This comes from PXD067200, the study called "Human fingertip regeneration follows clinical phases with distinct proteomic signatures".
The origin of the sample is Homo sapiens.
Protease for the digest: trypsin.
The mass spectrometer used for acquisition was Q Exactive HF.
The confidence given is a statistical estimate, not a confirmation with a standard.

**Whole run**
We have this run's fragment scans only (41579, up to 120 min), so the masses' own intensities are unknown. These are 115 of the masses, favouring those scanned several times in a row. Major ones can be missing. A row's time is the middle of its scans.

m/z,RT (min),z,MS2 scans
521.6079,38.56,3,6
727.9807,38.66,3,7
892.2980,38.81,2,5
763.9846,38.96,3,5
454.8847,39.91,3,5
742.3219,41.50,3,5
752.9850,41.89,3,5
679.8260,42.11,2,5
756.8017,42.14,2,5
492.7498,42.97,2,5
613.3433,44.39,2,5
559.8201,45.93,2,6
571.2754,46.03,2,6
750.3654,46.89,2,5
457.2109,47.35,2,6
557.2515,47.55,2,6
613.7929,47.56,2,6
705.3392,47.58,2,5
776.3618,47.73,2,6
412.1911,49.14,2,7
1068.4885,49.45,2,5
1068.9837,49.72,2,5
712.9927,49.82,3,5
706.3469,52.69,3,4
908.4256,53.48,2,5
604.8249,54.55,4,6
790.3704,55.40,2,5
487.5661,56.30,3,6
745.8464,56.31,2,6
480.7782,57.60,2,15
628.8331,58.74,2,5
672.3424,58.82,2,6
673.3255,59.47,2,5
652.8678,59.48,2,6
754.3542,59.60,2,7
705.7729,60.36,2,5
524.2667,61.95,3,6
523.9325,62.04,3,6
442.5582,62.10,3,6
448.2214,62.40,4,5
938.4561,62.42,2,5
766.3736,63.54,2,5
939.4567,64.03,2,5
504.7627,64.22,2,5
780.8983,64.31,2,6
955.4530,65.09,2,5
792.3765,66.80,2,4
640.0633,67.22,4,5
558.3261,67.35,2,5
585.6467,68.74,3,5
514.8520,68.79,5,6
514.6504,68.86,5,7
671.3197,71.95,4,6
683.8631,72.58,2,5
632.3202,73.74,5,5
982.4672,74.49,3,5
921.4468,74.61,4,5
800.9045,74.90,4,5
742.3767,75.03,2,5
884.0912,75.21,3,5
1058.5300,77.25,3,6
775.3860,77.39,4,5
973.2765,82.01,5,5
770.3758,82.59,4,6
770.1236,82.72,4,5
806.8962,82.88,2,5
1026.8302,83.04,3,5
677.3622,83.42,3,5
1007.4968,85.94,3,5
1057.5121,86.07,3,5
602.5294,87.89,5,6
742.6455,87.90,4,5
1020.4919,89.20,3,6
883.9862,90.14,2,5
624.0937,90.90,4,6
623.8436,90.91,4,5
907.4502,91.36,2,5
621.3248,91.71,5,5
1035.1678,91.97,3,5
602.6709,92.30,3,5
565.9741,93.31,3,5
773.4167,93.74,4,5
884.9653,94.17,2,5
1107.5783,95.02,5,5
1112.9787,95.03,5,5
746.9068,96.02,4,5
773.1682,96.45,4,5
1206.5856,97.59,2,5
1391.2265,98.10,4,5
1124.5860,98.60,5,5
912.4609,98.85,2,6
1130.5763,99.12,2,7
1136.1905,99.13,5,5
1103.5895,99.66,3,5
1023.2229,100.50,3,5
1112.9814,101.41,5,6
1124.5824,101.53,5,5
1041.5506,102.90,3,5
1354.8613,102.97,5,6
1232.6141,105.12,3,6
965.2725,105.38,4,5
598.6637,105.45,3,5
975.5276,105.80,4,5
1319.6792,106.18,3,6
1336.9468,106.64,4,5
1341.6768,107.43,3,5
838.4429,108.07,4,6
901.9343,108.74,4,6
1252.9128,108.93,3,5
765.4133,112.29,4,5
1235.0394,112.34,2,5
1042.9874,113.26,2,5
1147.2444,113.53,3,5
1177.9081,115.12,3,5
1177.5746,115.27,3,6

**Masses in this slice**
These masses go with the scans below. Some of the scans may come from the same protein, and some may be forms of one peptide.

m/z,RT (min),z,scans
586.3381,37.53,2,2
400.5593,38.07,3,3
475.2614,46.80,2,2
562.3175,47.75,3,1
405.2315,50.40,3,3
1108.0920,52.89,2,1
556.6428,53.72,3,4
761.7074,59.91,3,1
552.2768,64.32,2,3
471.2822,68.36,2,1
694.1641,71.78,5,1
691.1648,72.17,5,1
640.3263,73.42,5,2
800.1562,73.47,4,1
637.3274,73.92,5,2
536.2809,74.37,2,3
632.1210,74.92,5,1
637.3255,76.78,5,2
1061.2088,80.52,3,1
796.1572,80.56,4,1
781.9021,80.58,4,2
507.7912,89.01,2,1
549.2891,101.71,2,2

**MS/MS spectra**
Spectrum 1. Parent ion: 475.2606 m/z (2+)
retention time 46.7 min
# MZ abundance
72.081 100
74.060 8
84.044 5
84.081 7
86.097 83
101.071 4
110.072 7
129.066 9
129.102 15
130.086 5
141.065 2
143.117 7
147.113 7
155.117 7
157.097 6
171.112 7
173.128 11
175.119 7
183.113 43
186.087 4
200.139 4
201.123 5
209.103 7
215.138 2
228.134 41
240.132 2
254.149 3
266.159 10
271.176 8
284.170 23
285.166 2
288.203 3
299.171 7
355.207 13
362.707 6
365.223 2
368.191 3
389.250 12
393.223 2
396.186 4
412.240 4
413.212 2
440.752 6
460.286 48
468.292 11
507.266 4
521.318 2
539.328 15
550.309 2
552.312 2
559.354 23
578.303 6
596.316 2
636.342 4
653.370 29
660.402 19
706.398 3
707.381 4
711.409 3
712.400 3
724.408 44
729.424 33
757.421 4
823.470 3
Likeliest peptide: [+26.0157]-GGISGYTLR
Conf.: 65%
Marked peaks: 86.097: imm(L/I), 389.250: y3, 74.060: imm(T), 271.176: y2-NH3, 175.119: y1, 84.044: b1, 288.203: y2, 254.149: b3, 141.065: b2, 552.312: y4

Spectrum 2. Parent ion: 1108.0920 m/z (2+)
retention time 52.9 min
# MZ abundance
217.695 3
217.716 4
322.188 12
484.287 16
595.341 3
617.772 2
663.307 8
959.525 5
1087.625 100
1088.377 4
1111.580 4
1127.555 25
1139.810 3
Likeliest peptide: none found

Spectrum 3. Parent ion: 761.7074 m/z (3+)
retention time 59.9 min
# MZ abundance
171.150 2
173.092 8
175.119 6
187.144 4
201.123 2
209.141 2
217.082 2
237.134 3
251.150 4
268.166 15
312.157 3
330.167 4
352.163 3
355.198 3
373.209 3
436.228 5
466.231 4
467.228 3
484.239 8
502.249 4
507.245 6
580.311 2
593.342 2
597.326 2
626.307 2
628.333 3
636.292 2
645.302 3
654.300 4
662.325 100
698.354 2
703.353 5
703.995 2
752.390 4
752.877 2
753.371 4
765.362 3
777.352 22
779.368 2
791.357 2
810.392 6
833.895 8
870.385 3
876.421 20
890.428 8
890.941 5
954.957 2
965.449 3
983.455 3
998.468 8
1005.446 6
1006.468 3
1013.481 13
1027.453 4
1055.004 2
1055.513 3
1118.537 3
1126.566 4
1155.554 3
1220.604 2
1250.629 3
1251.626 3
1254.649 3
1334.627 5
Likeliest peptide: unknown

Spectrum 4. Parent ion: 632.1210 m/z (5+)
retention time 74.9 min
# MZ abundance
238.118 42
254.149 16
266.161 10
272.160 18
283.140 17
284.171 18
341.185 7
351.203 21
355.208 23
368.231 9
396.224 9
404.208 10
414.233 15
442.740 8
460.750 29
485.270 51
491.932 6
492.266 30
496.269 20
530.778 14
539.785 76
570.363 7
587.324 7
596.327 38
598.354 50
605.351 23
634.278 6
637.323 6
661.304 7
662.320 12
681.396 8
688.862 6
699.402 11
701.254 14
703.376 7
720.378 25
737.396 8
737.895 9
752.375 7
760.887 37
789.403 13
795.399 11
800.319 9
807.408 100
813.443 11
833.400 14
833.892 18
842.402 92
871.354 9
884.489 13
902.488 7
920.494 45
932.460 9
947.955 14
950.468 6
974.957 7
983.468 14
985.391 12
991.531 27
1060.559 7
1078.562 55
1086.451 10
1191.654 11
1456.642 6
Likeliest peptide: KVADALTNAVAHVDDM[+31.9898]PNALSALSDLHAHK
Conf.: 90%
Marked peaks: 807.408: y7, 842.402: b16^2, 539.785: y10^2, 1078.562: y10, 485.270: b5, 598.354: b6, 920.494: y8, 596.327: b12^2, 760.887: b15^2, 492.266: y4, 460.750: y8^2, 991.531: y9, 720.378: y6, 605.351: y5, 355.208: y3, 496.269: y9^2, 272.160: ALS internal, 284.171: y2, 833.892: b16-NH3^2, 283.140: PNA internal, 254.149: ALS-H2O internal, 414.233: b4, 833.400: b16-H2O^2, 947.955: b18^2, 983.468: b19^2, 530.778: y10-H2O^2, 789.403: y7-H2O, 884.489: b9, 699.402: b7, 813.443: b8, 1191.654: b12, 266.161: y2-H2O, 404.208: y7^2, 396.224: b4-H2O, 737.895: y14^2 M+1, 681.396: b7-H2O, 442.740: b9^2, 737.396: y14^2, 570.363: a6, 587.324: b12-H2O^2, 902.488: y8-H2O, 1060.559: y10-H2O, 752.375: b15-NH3^2, 974.957: b19-NH3^2, 703.376: b14^2, 491.932: y14^3, 688.862: y13^2

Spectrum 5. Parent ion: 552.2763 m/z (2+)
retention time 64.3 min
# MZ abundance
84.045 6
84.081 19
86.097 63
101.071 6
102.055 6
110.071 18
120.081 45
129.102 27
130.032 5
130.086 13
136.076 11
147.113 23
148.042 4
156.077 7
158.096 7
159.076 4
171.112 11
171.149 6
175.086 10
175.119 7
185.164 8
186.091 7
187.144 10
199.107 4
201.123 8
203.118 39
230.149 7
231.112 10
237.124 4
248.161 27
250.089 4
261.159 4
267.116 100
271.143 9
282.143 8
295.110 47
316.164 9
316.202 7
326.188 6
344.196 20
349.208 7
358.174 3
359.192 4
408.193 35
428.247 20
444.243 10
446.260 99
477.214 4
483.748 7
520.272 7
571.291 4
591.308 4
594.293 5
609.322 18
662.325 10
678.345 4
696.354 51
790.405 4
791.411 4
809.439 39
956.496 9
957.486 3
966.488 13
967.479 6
Likeliest peptide: unidentified

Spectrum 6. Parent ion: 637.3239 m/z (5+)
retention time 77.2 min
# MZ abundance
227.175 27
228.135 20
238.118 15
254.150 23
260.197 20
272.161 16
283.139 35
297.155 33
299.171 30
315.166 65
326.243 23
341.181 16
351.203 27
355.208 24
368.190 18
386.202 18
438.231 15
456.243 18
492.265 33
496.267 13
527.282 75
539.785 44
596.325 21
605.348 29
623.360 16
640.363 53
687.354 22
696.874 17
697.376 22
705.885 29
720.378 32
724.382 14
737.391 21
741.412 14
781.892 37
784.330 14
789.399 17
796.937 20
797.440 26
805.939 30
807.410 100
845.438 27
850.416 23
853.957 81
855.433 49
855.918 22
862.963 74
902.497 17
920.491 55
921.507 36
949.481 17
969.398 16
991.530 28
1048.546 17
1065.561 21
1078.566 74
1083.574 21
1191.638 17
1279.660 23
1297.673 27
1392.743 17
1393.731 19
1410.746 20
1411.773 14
Compared with scan 4, this peptide measures about 26.01 Da heavier. The peaks in common include scan 4's y6, y7, y8, y9, y9^2, y10, y10^2 and y14^2.
Likeliest peptide: [+42.0106]-KVADALTNAVAHVDDM[+15.9949]PNALSALSDLHAHK
Conf.: 85%
Marked peaks: 807.410: y7, 527.282: b5, 1078.566: y10, 920.491: y8, 640.363: b6, 539.785: y10^2, 781.892: b15^2, 283.139: PNA internal, 492.265: y4, 720.378: y6, 299.171: NAL internal, 605.348: y5, 991.530: y9, 355.208: y3, 254.150: ALS-H2O internal, 737.391: y14^2, 596.325: y11^2, 386.202: TNAV internal, 456.243: b4, 789.399: y7-H2O, 1191.638: y11, 272.161: ALS internal, 438.231: b4-H2O, 724.382: b14^2, 741.412: b7, 496.267: y9^2

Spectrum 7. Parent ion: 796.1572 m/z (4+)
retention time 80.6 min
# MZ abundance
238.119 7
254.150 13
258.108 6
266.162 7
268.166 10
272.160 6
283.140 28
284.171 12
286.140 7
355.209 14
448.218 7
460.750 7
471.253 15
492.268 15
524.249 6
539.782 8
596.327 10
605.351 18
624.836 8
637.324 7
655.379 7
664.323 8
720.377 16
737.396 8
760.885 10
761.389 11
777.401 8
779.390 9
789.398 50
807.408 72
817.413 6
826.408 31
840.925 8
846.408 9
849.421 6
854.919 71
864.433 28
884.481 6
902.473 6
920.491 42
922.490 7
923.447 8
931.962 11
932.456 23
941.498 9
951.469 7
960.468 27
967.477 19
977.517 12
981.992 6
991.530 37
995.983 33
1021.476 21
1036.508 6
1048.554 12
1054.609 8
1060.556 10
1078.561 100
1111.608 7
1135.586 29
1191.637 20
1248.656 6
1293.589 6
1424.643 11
Likeliest peptide: K[+57.0215]VADALTNAVAHVDDMPNALSALSDLHAHK
Conf.: 45%
Lower-ranked matches: [+57.0215]-KVADALTNAVAHVDDMPNALSALSDLHAHK (25%); KVAD[+57.0215]ALTNAVAHVDDMPNALSALSDLHAHK (5%)
Marked peaks (top candidate): 1078.561: y10, 807.408: y7, 854.919: b16^2, 789.398: b15^2, 920.491: y8, 991.530: y9, 995.983: b19^2, 283.140: PNA internal, 960.468: b18^2, 1191.637: y11, 967.477: y18^2, 605.351: y5, 720.377: y6, 492.268: y4, 471.253: b4, 355.209: y3, 254.150: ALS-H2O internal, 284.171: y2, 1060.556: y10-H2O, 596.327: y11^2, 268.166: b2-NH3, 941.498: b9, 846.408: b16-NH3^2, 624.836: b12^2, 664.323: b19^3, 539.782: y10^2, 737.396: y14^2, 951.469: b18-H2O^2, 1111.608: b11, 655.379: b6, 266.162: y2-H2O, 460.750: y8^2, 286.140: VAD internal, 902.473: y8-H2O, 1248.656: b12, 258.108: ADA internal, 272.160: ALS internal

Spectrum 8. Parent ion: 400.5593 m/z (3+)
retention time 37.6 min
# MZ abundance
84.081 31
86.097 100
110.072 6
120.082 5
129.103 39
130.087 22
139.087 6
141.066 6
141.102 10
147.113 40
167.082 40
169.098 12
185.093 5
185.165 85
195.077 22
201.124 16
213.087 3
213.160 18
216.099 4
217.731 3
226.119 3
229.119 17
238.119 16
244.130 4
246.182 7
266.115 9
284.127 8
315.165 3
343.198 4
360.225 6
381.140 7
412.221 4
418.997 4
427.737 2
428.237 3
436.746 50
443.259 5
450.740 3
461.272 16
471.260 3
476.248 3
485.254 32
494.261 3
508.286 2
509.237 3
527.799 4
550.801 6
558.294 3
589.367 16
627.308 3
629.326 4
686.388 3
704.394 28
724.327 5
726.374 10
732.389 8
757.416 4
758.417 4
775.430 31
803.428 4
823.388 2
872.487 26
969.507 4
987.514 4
Likeliest peptide: VLS[+27.9949]PADKTNVK
Conf.: 90%
Marked peaks: 86.097: imm(L/I), 185.165: a2, 436.746: y8^2, 147.113: y1, 129.103: y1-H2O, 485.254: y9-H2O^2, 84.081: imm(K-NH3), 775.430: y7, 704.394: y6, 872.487: y8, 130.087: y1-NH3, 195.077: S[+27.9949]P-H2O internal, 213.160: b2, 229.119: LS[+27.9949] internal, 461.272: y4, 201.124: LS[+27.9949]-CO internal, 589.367: y5, 169.098: PA internal, 141.102: PA-CO internal, 266.115: S[+27.9949]PA-H2O internal, 284.127: S[+27.9949]PA internal, 246.182: y2, 550.801: y10^2, 360.225: y3, 185.093: S[+27.9949]P-CO internal, 443.259: y4-H2O, 412.221: PADK internal, 987.514: y9, 244.130: DK internal, 343.198: y3-NH3, 216.099: TN internal, 969.507: y9-H2O, 757.416: y7-H2O, 627.308: PADKTN internal, 213.087: S[+27.9949]P internal, 315.165: ADK internal, 428.237: y8-NH3^2, 686.388: y6-H2O, 494.261: y9^2, 427.737: y8-H2O^2

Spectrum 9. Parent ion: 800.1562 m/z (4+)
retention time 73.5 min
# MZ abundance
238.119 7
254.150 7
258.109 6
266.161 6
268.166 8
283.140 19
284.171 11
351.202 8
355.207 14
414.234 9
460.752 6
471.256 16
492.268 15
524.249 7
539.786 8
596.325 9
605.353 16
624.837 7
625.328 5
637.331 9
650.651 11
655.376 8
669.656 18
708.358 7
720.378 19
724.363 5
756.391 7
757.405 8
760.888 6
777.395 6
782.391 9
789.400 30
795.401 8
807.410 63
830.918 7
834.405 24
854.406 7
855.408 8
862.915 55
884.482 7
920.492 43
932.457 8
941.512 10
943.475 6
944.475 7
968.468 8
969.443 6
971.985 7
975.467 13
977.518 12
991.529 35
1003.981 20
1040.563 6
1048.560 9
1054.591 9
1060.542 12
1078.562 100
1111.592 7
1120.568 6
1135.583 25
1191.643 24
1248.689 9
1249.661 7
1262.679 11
Likeliest peptide: unidentified

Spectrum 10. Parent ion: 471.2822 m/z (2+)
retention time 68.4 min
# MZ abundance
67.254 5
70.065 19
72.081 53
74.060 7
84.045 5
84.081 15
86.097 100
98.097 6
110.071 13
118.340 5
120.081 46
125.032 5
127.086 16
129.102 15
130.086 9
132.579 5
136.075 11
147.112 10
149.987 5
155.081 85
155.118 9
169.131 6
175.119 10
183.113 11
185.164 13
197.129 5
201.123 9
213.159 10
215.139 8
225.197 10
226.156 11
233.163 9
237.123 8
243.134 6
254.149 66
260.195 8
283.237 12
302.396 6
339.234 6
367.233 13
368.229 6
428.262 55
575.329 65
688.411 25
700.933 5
Likeliest peptide: [+26.0157]-AGVIFPVGR
Conf.: 85%
Marked peaks: 86.097: imm(L/I), 155.081: b2, 254.149: b3, 575.329: y5, 428.262: y4, 72.081: imm(V), 120.081: imm(F), 688.411: y6, 70.065: imm(P), 127.086: a2, 185.164: VI-CO internal, 367.233: b4, 226.156: a3, 213.159: VI internal, 175.119: y1, 197.129: PV internal

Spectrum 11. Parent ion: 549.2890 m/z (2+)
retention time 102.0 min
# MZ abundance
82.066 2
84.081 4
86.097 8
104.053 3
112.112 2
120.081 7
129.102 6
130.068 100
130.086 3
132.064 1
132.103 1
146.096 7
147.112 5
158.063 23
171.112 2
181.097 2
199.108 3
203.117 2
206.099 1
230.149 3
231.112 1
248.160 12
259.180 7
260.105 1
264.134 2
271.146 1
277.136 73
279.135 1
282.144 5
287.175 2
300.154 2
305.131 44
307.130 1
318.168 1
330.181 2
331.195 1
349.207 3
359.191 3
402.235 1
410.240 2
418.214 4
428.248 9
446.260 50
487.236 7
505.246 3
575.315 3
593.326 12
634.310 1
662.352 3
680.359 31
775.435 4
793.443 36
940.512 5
Likeliest peptide: [+26.0157]-MFLSFPTTK
Conf.: 90%
Marked peaks: 130.068: a1, 277.136: a2, 446.260: y4, 305.131: b2, 793.443: y7, 680.359: y6, 158.063: b1, 248.160: y2, 593.326: y5, 428.248: y4-H2O, 86.097: imm(L/I), 487.236: b4-H2O, 120.081: imm(F), 129.102: y1-H2O, 147.112: y1, 282.144: PTT-H2O internal, 940.512: y8, 418.214: b3, 775.435: y7-H2O, 84.081: imm(K-NH3), 130.086: y1-NH3, 349.207: y3, 199.108: PT internal, 662.352: y6-H2O, 104.053: imm(M), 505.246: b4, 230.149: y2-H2O, 575.315: y5-H2O, 300.154: PTT internal, 181.097: PT-H2O internal, 171.112: PT-CO internal, 331.195: y3-H2O, 634.310: b5-H2O

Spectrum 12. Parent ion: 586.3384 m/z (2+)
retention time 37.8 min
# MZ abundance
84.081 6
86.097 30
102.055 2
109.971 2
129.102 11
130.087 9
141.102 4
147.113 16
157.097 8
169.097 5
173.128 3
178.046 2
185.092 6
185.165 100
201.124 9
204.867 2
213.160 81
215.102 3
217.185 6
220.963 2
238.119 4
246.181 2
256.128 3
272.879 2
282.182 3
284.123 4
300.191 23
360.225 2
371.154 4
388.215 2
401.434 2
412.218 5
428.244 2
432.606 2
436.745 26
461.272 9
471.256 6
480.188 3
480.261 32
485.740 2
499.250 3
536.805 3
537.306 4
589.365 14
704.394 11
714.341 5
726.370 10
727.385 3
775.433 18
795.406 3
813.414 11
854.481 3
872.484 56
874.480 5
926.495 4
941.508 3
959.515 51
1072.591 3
Relative to scan 8, the neutral mass is about 27.99 Da lighter. The peaks in common include scan 8's y2, y3, y4, y5, y6, y7, y8 and y8^2. Shifted by that mass, divided by the ion's charge: scan 8's y9 to 959.515, y9^2 to 480.261, y10^2 to 536.805.
Likeliest peptide: VLSPADKTNVK
Conf.: 99%
Marked peaks: 185.165: a2, 213.160: b2, 872.484: y8, 959.515: y9, 480.261: y9^2, 86.097: imm(L/I), 436.745: y8^2, 300.191: b3, 775.433: y7, 147.113: y1, 589.365: y5, 704.394: y6, 129.102: y1-H2O, 130.087: y1-NH3, 201.124: LS internal, 461.272: y4, 157.097: SP-CO internal, 471.256: y9-H2O^2, 185.092: SP internal, 84.081: imm(K-NH3), 412.218: PADK internal, 169.097: PA internal, 371.154: SPAD internal, 284.123: PAD internal, 238.119: SPA-H2O internal, 926.495: b9, 141.102: PA-CO internal, 1072.591: y10, 941.508: y9-H2O, 854.481: y8-H2O, 536.805: y10^2, 173.128: LS-CO internal, 256.128: SPA internal, 282.182: b3-H2O, 360.225: y3, 388.215: y7^2, 246.181: y2

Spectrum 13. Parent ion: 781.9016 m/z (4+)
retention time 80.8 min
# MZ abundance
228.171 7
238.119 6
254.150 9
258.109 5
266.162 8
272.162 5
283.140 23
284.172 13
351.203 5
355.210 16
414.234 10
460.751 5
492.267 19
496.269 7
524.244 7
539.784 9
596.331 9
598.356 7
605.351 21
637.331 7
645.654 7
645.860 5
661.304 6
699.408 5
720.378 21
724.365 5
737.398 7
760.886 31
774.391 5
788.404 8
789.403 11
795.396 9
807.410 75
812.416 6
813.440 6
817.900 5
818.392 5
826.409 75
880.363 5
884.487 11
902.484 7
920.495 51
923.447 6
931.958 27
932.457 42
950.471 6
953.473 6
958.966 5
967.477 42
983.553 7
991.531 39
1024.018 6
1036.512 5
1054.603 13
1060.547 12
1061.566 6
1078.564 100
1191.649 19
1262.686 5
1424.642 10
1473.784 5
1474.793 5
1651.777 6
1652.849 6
Relative to scan 4, this peptide measures about 31.99 Da lighter. Shared peaks include that scan's y7, y8, y8^2, y9, y9^2, y10, y10^2 and y14^2. Moved by the same mass, divided by the ion's charge: scan 4's b16^2 to 826.409, b18^2 to 931.958, b19^2 to 967.477.
Likeliest peptide: KVADALTNAVAHVDDMPNALSALSDLHAHK
Conf.: 99%
Marked peaks: 1078.564: y10, 826.409: b16^2, 807.410: y7, 920.495: y8, 967.477: b19^2, 932.457: b18^2 M+1, 991.531: y9, 760.886: b15^2, 931.958: b18^2, 283.140: PNA internal, 720.378: y6, 605.351: y5, 1191.649: b12, 492.267: y4, 355.210: y3, 284.172: y2, 1060.547: y10-H2O, 789.403: y7-H2O, 884.487: b9, 414.234: b4, 596.331: b12^2, 539.784: y10^2, 254.150: ALS-H2O internal, 266.162: y2-H2O, 737.398: y14^2, 598.356: b6, 983.553: b10, 902.484: y8-H2O, 496.269: y9^2, 228.171: b2, 813.440: b8, 1024.018: b20^2, 923.447: b18-NH3^2, 1262.686: y12, 645.860: b13^2, 958.966: b19-NH3^2, 460.751: y8^2, 699.408: b7, 1474.793: y14 M+1, 1473.784: y14, 817.900: b16-NH3^2, 272.162: ALS internal, 258.109: ADA internal

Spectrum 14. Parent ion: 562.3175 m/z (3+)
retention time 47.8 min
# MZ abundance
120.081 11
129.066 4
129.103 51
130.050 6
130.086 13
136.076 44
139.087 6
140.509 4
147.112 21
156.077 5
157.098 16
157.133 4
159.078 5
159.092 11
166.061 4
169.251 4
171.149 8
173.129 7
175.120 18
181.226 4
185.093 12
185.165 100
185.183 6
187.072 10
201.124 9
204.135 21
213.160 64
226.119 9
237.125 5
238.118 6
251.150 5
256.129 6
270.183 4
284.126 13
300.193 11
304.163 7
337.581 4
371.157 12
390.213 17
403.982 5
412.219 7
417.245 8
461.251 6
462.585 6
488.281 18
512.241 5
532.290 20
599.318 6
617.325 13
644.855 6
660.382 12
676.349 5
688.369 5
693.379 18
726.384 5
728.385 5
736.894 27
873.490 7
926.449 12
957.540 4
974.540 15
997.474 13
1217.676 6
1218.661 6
Against scan 12, this peptide measures about 513.27 Da heavier. Shared peaks include that scan's b2, b3 and y1. Moved by the same mass, divided by the ion's charge: scan 12's y3 to 873.490 (y8 here), y4 to 974.540 (y9 here), y6 to 1217.676 (y11 here), y7^2 to 644.855 (y12^2 here), y8^2 to 693.379 (y13^2 here).
Likeliest peptide: VLSPADKTNVKAAWGK
Conf.: 99%
Marked peaks: 185.165: a2, 213.160: b2, 129.103: y1-H2O, 736.894: y14^2, 147.112: y1, 204.135: y2, 532.290: y5, 693.379: y13^2, 390.213: y3, 157.098: SP-CO internal, 974.540: y9, 284.126: PAD internal, 130.086: y1-NH3, 185.093: SP internal, 371.157: SPAD internal, 660.382: y6, 300.193: b3, 159.092: imm(W), 187.072: AD internal, 201.124: LS internal, 412.219: PADK internal, 873.490: y8, 173.129: LS-CO internal, 238.118: SPA-H2O internal, 644.855: y12^2, 256.129: SPA internal, 461.251: y4, 1217.676: y11, 159.078: AD-CO internal, 728.385: y14-NH3^2

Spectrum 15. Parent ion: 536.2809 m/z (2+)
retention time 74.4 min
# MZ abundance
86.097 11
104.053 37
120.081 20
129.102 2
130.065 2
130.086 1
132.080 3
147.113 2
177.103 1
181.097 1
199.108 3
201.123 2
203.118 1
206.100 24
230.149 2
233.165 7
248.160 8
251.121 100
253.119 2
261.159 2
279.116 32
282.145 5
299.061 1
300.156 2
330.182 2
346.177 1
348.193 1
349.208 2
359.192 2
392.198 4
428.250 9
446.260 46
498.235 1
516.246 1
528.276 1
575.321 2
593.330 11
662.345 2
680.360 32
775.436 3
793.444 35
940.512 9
Relative to scan 11, this peptide measures about 26.02 Da lighter. Recurring here: that scan's y1, y2, y3, y4, y5, y6, y7 and y8. Shifted by that mass: scan 11's b2 to 279.116, b3 to 392.198.
Likeliest peptide: MFLSFPTTK
Conf.: 99%
Marked peaks: 251.121: a2, 446.260: y4, 104.053: imm(M), 793.444: y7, 279.116: b2, 680.360: y6, 120.081: imm(F), 86.097: imm(L/I), 593.330: y5, 940.512: y8, 428.250: y4-H2O, 248.160: y2, 233.165: FL-CO internal, 282.145: PTT-H2O internal, 392.198: b3, 775.436: y7-H2O, 199.108: PT internal, 261.159: FL internal, 330.182: FLS-H2O internal, 201.123: LS internal, 147.113: y1, 349.208: y3, 230.149: y2-H2O, 300.156: PTT internal, 129.102: y1-H2O, 575.321: y5-H2O, 662.345: y6-H2O, 348.193: FLS internal, 181.097: PT-H2O internal, 130.086: y1-NH3, 346.177: FPT internal

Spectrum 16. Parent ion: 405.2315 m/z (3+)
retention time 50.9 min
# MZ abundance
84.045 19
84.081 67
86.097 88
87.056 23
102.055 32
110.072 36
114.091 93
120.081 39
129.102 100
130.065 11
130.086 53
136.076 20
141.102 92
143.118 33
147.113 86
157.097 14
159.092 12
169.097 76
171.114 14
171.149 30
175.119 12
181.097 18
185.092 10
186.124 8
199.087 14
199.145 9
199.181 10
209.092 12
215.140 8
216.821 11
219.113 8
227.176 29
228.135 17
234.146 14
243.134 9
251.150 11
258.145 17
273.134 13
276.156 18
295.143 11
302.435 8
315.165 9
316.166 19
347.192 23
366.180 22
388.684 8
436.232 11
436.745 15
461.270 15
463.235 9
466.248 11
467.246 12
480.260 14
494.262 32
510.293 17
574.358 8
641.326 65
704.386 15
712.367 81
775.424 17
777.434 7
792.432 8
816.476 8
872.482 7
Against scan 12, this peptide measures about 42.01 Da heavier. Shared peaks include that scan's y1, y4, y6, y7, y8, y8^2 and y9^2.
Likeliest peptide: [+42.0106]-VLSPADKTNVK
Conf.: 99%
Marked peaks: 129.102: y1-H2O, 114.091: a1, 86.097: imm(L/I), 147.113: y1, 84.081: imm(K-NH3), 130.086: y1-NH3, 227.176: a2, 87.056: imm(N), 510.293: b5, 775.424: y7, 704.386: y6, 461.270: y4, 436.745: y8^2, 480.260: y9^2, 315.165: ADK internal, 872.482: y8

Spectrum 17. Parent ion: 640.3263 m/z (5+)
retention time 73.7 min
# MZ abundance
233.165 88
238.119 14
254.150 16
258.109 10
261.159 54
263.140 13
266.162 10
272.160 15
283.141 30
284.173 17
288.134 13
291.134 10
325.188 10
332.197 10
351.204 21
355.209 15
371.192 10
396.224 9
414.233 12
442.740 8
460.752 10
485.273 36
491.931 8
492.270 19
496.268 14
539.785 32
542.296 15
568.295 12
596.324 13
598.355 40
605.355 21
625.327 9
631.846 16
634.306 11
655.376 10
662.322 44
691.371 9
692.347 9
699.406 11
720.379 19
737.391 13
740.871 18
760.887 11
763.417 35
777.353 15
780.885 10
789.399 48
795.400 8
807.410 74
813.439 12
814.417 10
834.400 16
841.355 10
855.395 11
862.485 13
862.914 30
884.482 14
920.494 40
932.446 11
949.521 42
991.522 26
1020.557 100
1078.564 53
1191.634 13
Likeliest peptide: KVADALTNAVAH[+57.0215]VDDM[+15.9949]PNALSALSDLHAHK
Conf.: 45%
Lower-ranked matches: KVADALTNAVAHVD[+57.0215]DM[+15.9949]PNALSALSDLHAHK (15%); KVADALTNAVAHVDD[+57.0215]M[+15.9949]PNALSALSDLHAHK (15%)
Marked peaks (top candidate): 807.410: y7, 1078.564: y10, 789.399: b15^2, 598.355: b6, 920.494: y8, 485.273: b5, 539.785: y10^2, 862.914: b16^2, 283.141: PNA internal, 991.522: y9, 605.355: y5, 492.270: y4, 720.379: y6, 284.173: y2, 631.846: y12^2, 254.150: ALS-H2O internal, 272.160: ALS internal, 355.209: y3, 496.268: y9^2, 884.482: b9, 1191.634: y11, 596.324: y11^2, 737.391: y14^2, 414.233: b4, 813.439: b8, 699.406: b7, 266.162: y2-H2O, 371.192: ADAL internal, 460.752: y8^2, 258.109: ADA internal, 780.885: b15-NH3^2, 396.224: b4-H2O, 442.740: b9^2, 491.931: y14^3

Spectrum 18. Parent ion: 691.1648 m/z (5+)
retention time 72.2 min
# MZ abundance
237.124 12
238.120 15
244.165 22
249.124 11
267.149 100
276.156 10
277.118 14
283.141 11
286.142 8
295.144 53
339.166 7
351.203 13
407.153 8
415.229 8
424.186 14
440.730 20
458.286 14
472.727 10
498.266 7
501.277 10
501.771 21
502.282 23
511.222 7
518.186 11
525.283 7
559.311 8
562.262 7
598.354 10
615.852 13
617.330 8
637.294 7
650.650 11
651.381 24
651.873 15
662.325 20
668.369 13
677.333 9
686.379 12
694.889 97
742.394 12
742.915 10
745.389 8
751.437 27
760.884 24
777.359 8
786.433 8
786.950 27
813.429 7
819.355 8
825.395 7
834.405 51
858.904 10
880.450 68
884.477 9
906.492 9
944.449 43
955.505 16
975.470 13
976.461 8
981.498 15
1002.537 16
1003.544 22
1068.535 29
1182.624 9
Likeliest peptide: unidentified

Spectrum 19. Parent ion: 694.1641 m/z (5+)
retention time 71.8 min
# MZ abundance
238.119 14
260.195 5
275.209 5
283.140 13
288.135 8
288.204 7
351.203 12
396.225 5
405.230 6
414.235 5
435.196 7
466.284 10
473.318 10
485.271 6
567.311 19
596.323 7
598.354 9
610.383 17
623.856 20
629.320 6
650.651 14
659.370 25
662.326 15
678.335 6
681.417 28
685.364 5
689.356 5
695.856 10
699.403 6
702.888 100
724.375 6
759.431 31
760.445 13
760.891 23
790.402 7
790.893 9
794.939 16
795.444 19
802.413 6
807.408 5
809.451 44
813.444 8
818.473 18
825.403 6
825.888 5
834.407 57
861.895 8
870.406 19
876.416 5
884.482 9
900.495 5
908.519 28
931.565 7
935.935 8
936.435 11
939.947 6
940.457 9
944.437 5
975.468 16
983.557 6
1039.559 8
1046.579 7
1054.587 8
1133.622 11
Relative to scan 13, this peptide measures about 342.21 Da heavier. Shared peaks include that scan's b4, b6, b7, b8, b9, b10, b12^2 and b15^2.
Likeliest peptide: KVADALTNAVAHVDDM[+15.9949]PNALSALSDLHAHK[+57.0215]LR
Conf.: 80%
Lower-ranked matches: KVADALTNAVAHVDDM[+15.9949]PNALSALSDLHAH[+57.0215]KLR (5%)
Marked peaks (top candidate): 702.888: y12^2, 834.407: b16^2, 759.431: y13^2, 681.417: y5, 659.370: y11^2, 760.891: b15^2, 623.856: y10^2, 795.444: b8-H2O, 567.311: y9^2, 818.473: y6, 610.383: y4, 975.468: b19^2, 794.939: y14^2, 650.651: b19^3, 283.140: PNA internal, 1133.622: y9, 466.284: y7^2, 473.318: y3, 884.482: b9, 598.354: b6, 813.444: b8, 1054.587: b11, 596.323: b12^2, 1046.579: y8, 288.204: y2, 931.565: y7, 485.271: b5, 825.403: b16-H2O^2, 939.947: b18^2, 699.403: b7, 983.557: b10, 396.225: b4-H2O, 414.235: b4, 900.495: y16^2, 825.888: b16-NH3^2

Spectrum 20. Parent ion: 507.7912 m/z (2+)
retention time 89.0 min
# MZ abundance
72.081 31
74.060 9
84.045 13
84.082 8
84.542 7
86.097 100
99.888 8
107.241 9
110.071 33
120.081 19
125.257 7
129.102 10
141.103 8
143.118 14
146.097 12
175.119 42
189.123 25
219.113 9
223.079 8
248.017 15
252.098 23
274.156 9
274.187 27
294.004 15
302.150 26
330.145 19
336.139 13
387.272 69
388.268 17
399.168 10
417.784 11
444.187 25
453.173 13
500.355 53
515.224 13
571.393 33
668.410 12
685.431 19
Likeliest peptide: [+42.0106]-TWNAVLLR
Conf.: 90%
Marked peaks: 86.097: imm(L/I), 500.355: y4, 175.119: y1, 571.393: y5, 72.081: imm(V), 302.150: a2, 444.187: b3, 685.431: y6, 330.145: b2, 515.224: b4, 668.410: y6-NH3, 74.060: imm(T)

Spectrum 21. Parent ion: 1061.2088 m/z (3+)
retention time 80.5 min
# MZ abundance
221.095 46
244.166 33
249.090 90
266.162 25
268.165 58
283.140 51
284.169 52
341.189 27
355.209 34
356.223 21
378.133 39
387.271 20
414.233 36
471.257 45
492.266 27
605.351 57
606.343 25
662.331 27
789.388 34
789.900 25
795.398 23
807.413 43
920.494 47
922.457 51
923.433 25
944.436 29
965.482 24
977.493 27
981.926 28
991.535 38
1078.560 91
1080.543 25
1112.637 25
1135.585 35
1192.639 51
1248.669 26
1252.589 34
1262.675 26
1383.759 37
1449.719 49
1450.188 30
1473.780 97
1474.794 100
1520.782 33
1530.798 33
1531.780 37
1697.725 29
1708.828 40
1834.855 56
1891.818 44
Likeliest peptide: [+57.0215]-KVADALTNAVAHVDDMPNALSALSDLHAHK
Conf.: 35%
Lower-ranked matches: K[+57.0215]VADALTNAVAHVDDMPNALSALSDLHAHK (25%); KVADALTNAVAH[+57.0215]VDDMPNALSALSDLHAHK (5%)
Marked peaks (top candidate): 1474.794: y14 M+1, 1473.780: y14, 1078.560: y10, 268.165: b2-NH3, 605.351: y5, 1834.855: y17, 284.169: y2, 283.140: PNA internal, 1449.719: b28^2, 920.494: y8, 471.257: b4, 807.413: y7, 1708.828: b16, 991.535: y9, 355.209: y3, 789.388: b15^2, 492.266: y4, 1262.675: y12, 1248.669: b12, 266.162: y2-H2O, 356.223: b3

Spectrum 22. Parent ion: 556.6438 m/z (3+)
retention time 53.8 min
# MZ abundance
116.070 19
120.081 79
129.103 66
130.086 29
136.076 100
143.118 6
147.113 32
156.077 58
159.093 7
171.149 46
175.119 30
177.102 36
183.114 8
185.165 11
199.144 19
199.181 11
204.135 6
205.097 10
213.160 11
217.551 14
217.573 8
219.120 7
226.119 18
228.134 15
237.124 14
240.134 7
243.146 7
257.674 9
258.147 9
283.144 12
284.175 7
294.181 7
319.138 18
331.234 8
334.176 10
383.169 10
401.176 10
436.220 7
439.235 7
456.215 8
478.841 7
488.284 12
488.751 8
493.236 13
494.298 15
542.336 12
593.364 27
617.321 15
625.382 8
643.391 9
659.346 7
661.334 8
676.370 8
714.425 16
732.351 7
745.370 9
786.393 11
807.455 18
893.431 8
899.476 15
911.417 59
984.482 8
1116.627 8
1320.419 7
Likeliest peptide: RK[+57.0215]TVTAM[+15.9949]DVVYALK
Conf.: 60%
Lower-ranked matches: [+57.0215]-RKTVTAM[+15.9949]DVVYALK (10%)
Marked peaks (top candidate): 136.076: imm(Y), 129.103: y1-H2O, 147.113: y1, 130.086: y1-NH3, 593.364: y5, 807.455: y7, 714.425: b6, 494.298: y4, 542.336: b4, 334.176: VYA internal, 643.391: b5, 625.382: b5-H2O, 331.234: y3, 488.751: b8^2

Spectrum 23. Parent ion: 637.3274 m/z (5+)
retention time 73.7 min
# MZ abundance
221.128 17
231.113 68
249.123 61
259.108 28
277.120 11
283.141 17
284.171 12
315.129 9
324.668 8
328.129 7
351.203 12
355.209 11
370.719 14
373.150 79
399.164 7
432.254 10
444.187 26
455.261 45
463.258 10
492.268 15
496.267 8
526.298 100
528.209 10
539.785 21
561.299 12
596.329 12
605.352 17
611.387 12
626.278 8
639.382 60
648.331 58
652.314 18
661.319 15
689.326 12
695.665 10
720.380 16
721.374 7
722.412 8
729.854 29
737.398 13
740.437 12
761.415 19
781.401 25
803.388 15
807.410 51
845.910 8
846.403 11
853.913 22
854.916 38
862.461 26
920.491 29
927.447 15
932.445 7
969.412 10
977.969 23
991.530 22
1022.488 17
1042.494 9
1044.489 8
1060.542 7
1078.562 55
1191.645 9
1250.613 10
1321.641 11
Likeliest peptide: K[+42.0106]VADALTNAVAHVDDM[+15.9949]PNALSALSDLHAHK
Conf.: 20%
Lower-ranked matches: [+42.0106]-KVADALTNAVAHVDDM[+15.9949]PNALSALSDLHAHK (10%)
Marked peaks (top candidate): 1078.562: y10, 807.410: y7, 920.491: y8, 991.530: y9, 539.785: y10^2, 283.141: PNA internal, 605.352: y5, 720.380: y6, 492.268: y4, 737.398: y14^2, 284.171: y2, 596.329: y11^2, 846.403: b16-H2O^2, 355.209: y3, 1191.645: y11, 496.267: y9^2, 1060.542: y10-H2O

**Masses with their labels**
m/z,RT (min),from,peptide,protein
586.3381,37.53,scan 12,VLSPADKTNVK,HBA1 (or a close relative)
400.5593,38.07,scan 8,VLS[+27.9949]PADKTNVK,HBA1 (or a close relative)
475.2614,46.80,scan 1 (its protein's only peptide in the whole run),[+26.0157]-GGISGYTLR (uncertain),"F11, if the peptide is right (rests on one peptide)"
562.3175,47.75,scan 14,VLSPADKTNVKAAWGK,HBA1 (or a close relative)
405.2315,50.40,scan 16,[+42.0106]-VLSPADKTNVK,HBA1 (or a close relative)
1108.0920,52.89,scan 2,unlabelled,-
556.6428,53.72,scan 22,RK[+57.0215]TVTAM[+15.9949]DVVYALK (uncertain),"H4C1, if the peptide is right"
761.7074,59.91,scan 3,unlabelled,-
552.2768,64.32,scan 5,unlabelled,-
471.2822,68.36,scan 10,[+26.0157]-AGVIFPVGR,MACROH2A1 (or a close relative)
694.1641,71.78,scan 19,KVADALTNAVAHVDDM[+15.9949]PNALSALSDLHAHK[+57.0215]LR (site uncertain),HBA1 (or a close relative)
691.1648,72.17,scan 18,unlabelled,-
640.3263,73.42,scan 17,KVADALTNAVAH[+57.0215]VDDM[+15.9949]PNALSALSDLHAHK (only a guess),"HBA1 (or a close relative), if the peptide is right"
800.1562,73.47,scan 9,unlabelled,-
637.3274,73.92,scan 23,K[+42.0106]VADALTNAVAHVDDM[+15.9949]PNALSALSDLHAHK (only a guess),"HBA1 (or a close relative), if the peptide is right"
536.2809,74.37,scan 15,MFLSFPTTK,HBA1 (or a close relative)
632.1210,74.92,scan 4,KVADALTNAVAHVDDM[+31.9898]PNALSALSDLHAHK,HBA1 (or a close relative)
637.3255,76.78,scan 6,[+42.0106]-KVADALTNAVAHVDDM[+15.9949]PNALSALSDLHAHK,HBA1 (or a close relative)
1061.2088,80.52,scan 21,[+57.0215]-KVADALTNAVAHVDDMPNALSALSDLHAHK (only a guess),"HBA1 (or a close relative), if the peptide is right"
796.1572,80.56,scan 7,K[+57.0215]VADALTNAVAHVDDMPNALSALSDLHAHK (only a guess),"HBA1 (or a close relative), if the peptide is right"
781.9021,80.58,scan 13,KVADALTNAVAHVDDMPNALSALSDLHAHK,HBA1 (or a close relative)
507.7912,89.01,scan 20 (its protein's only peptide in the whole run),[+42.0106]-TWNAVLLR,GALE (rests on one peptide)
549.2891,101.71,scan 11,[+26.0157]-MFLSFPTTK,HBA1 (or a close relative)

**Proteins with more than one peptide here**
- Scans 4, 6, 8, 11, 12, 13, 14, 15, 16 and 19: 5 peptides of Hemoglobin subunit alpha (HBA1, P69905). These scans cover residues 2-17, 33-41 and 62-93 of its 142 residues. Scans 7, 17, 21 and 23 may belong here too.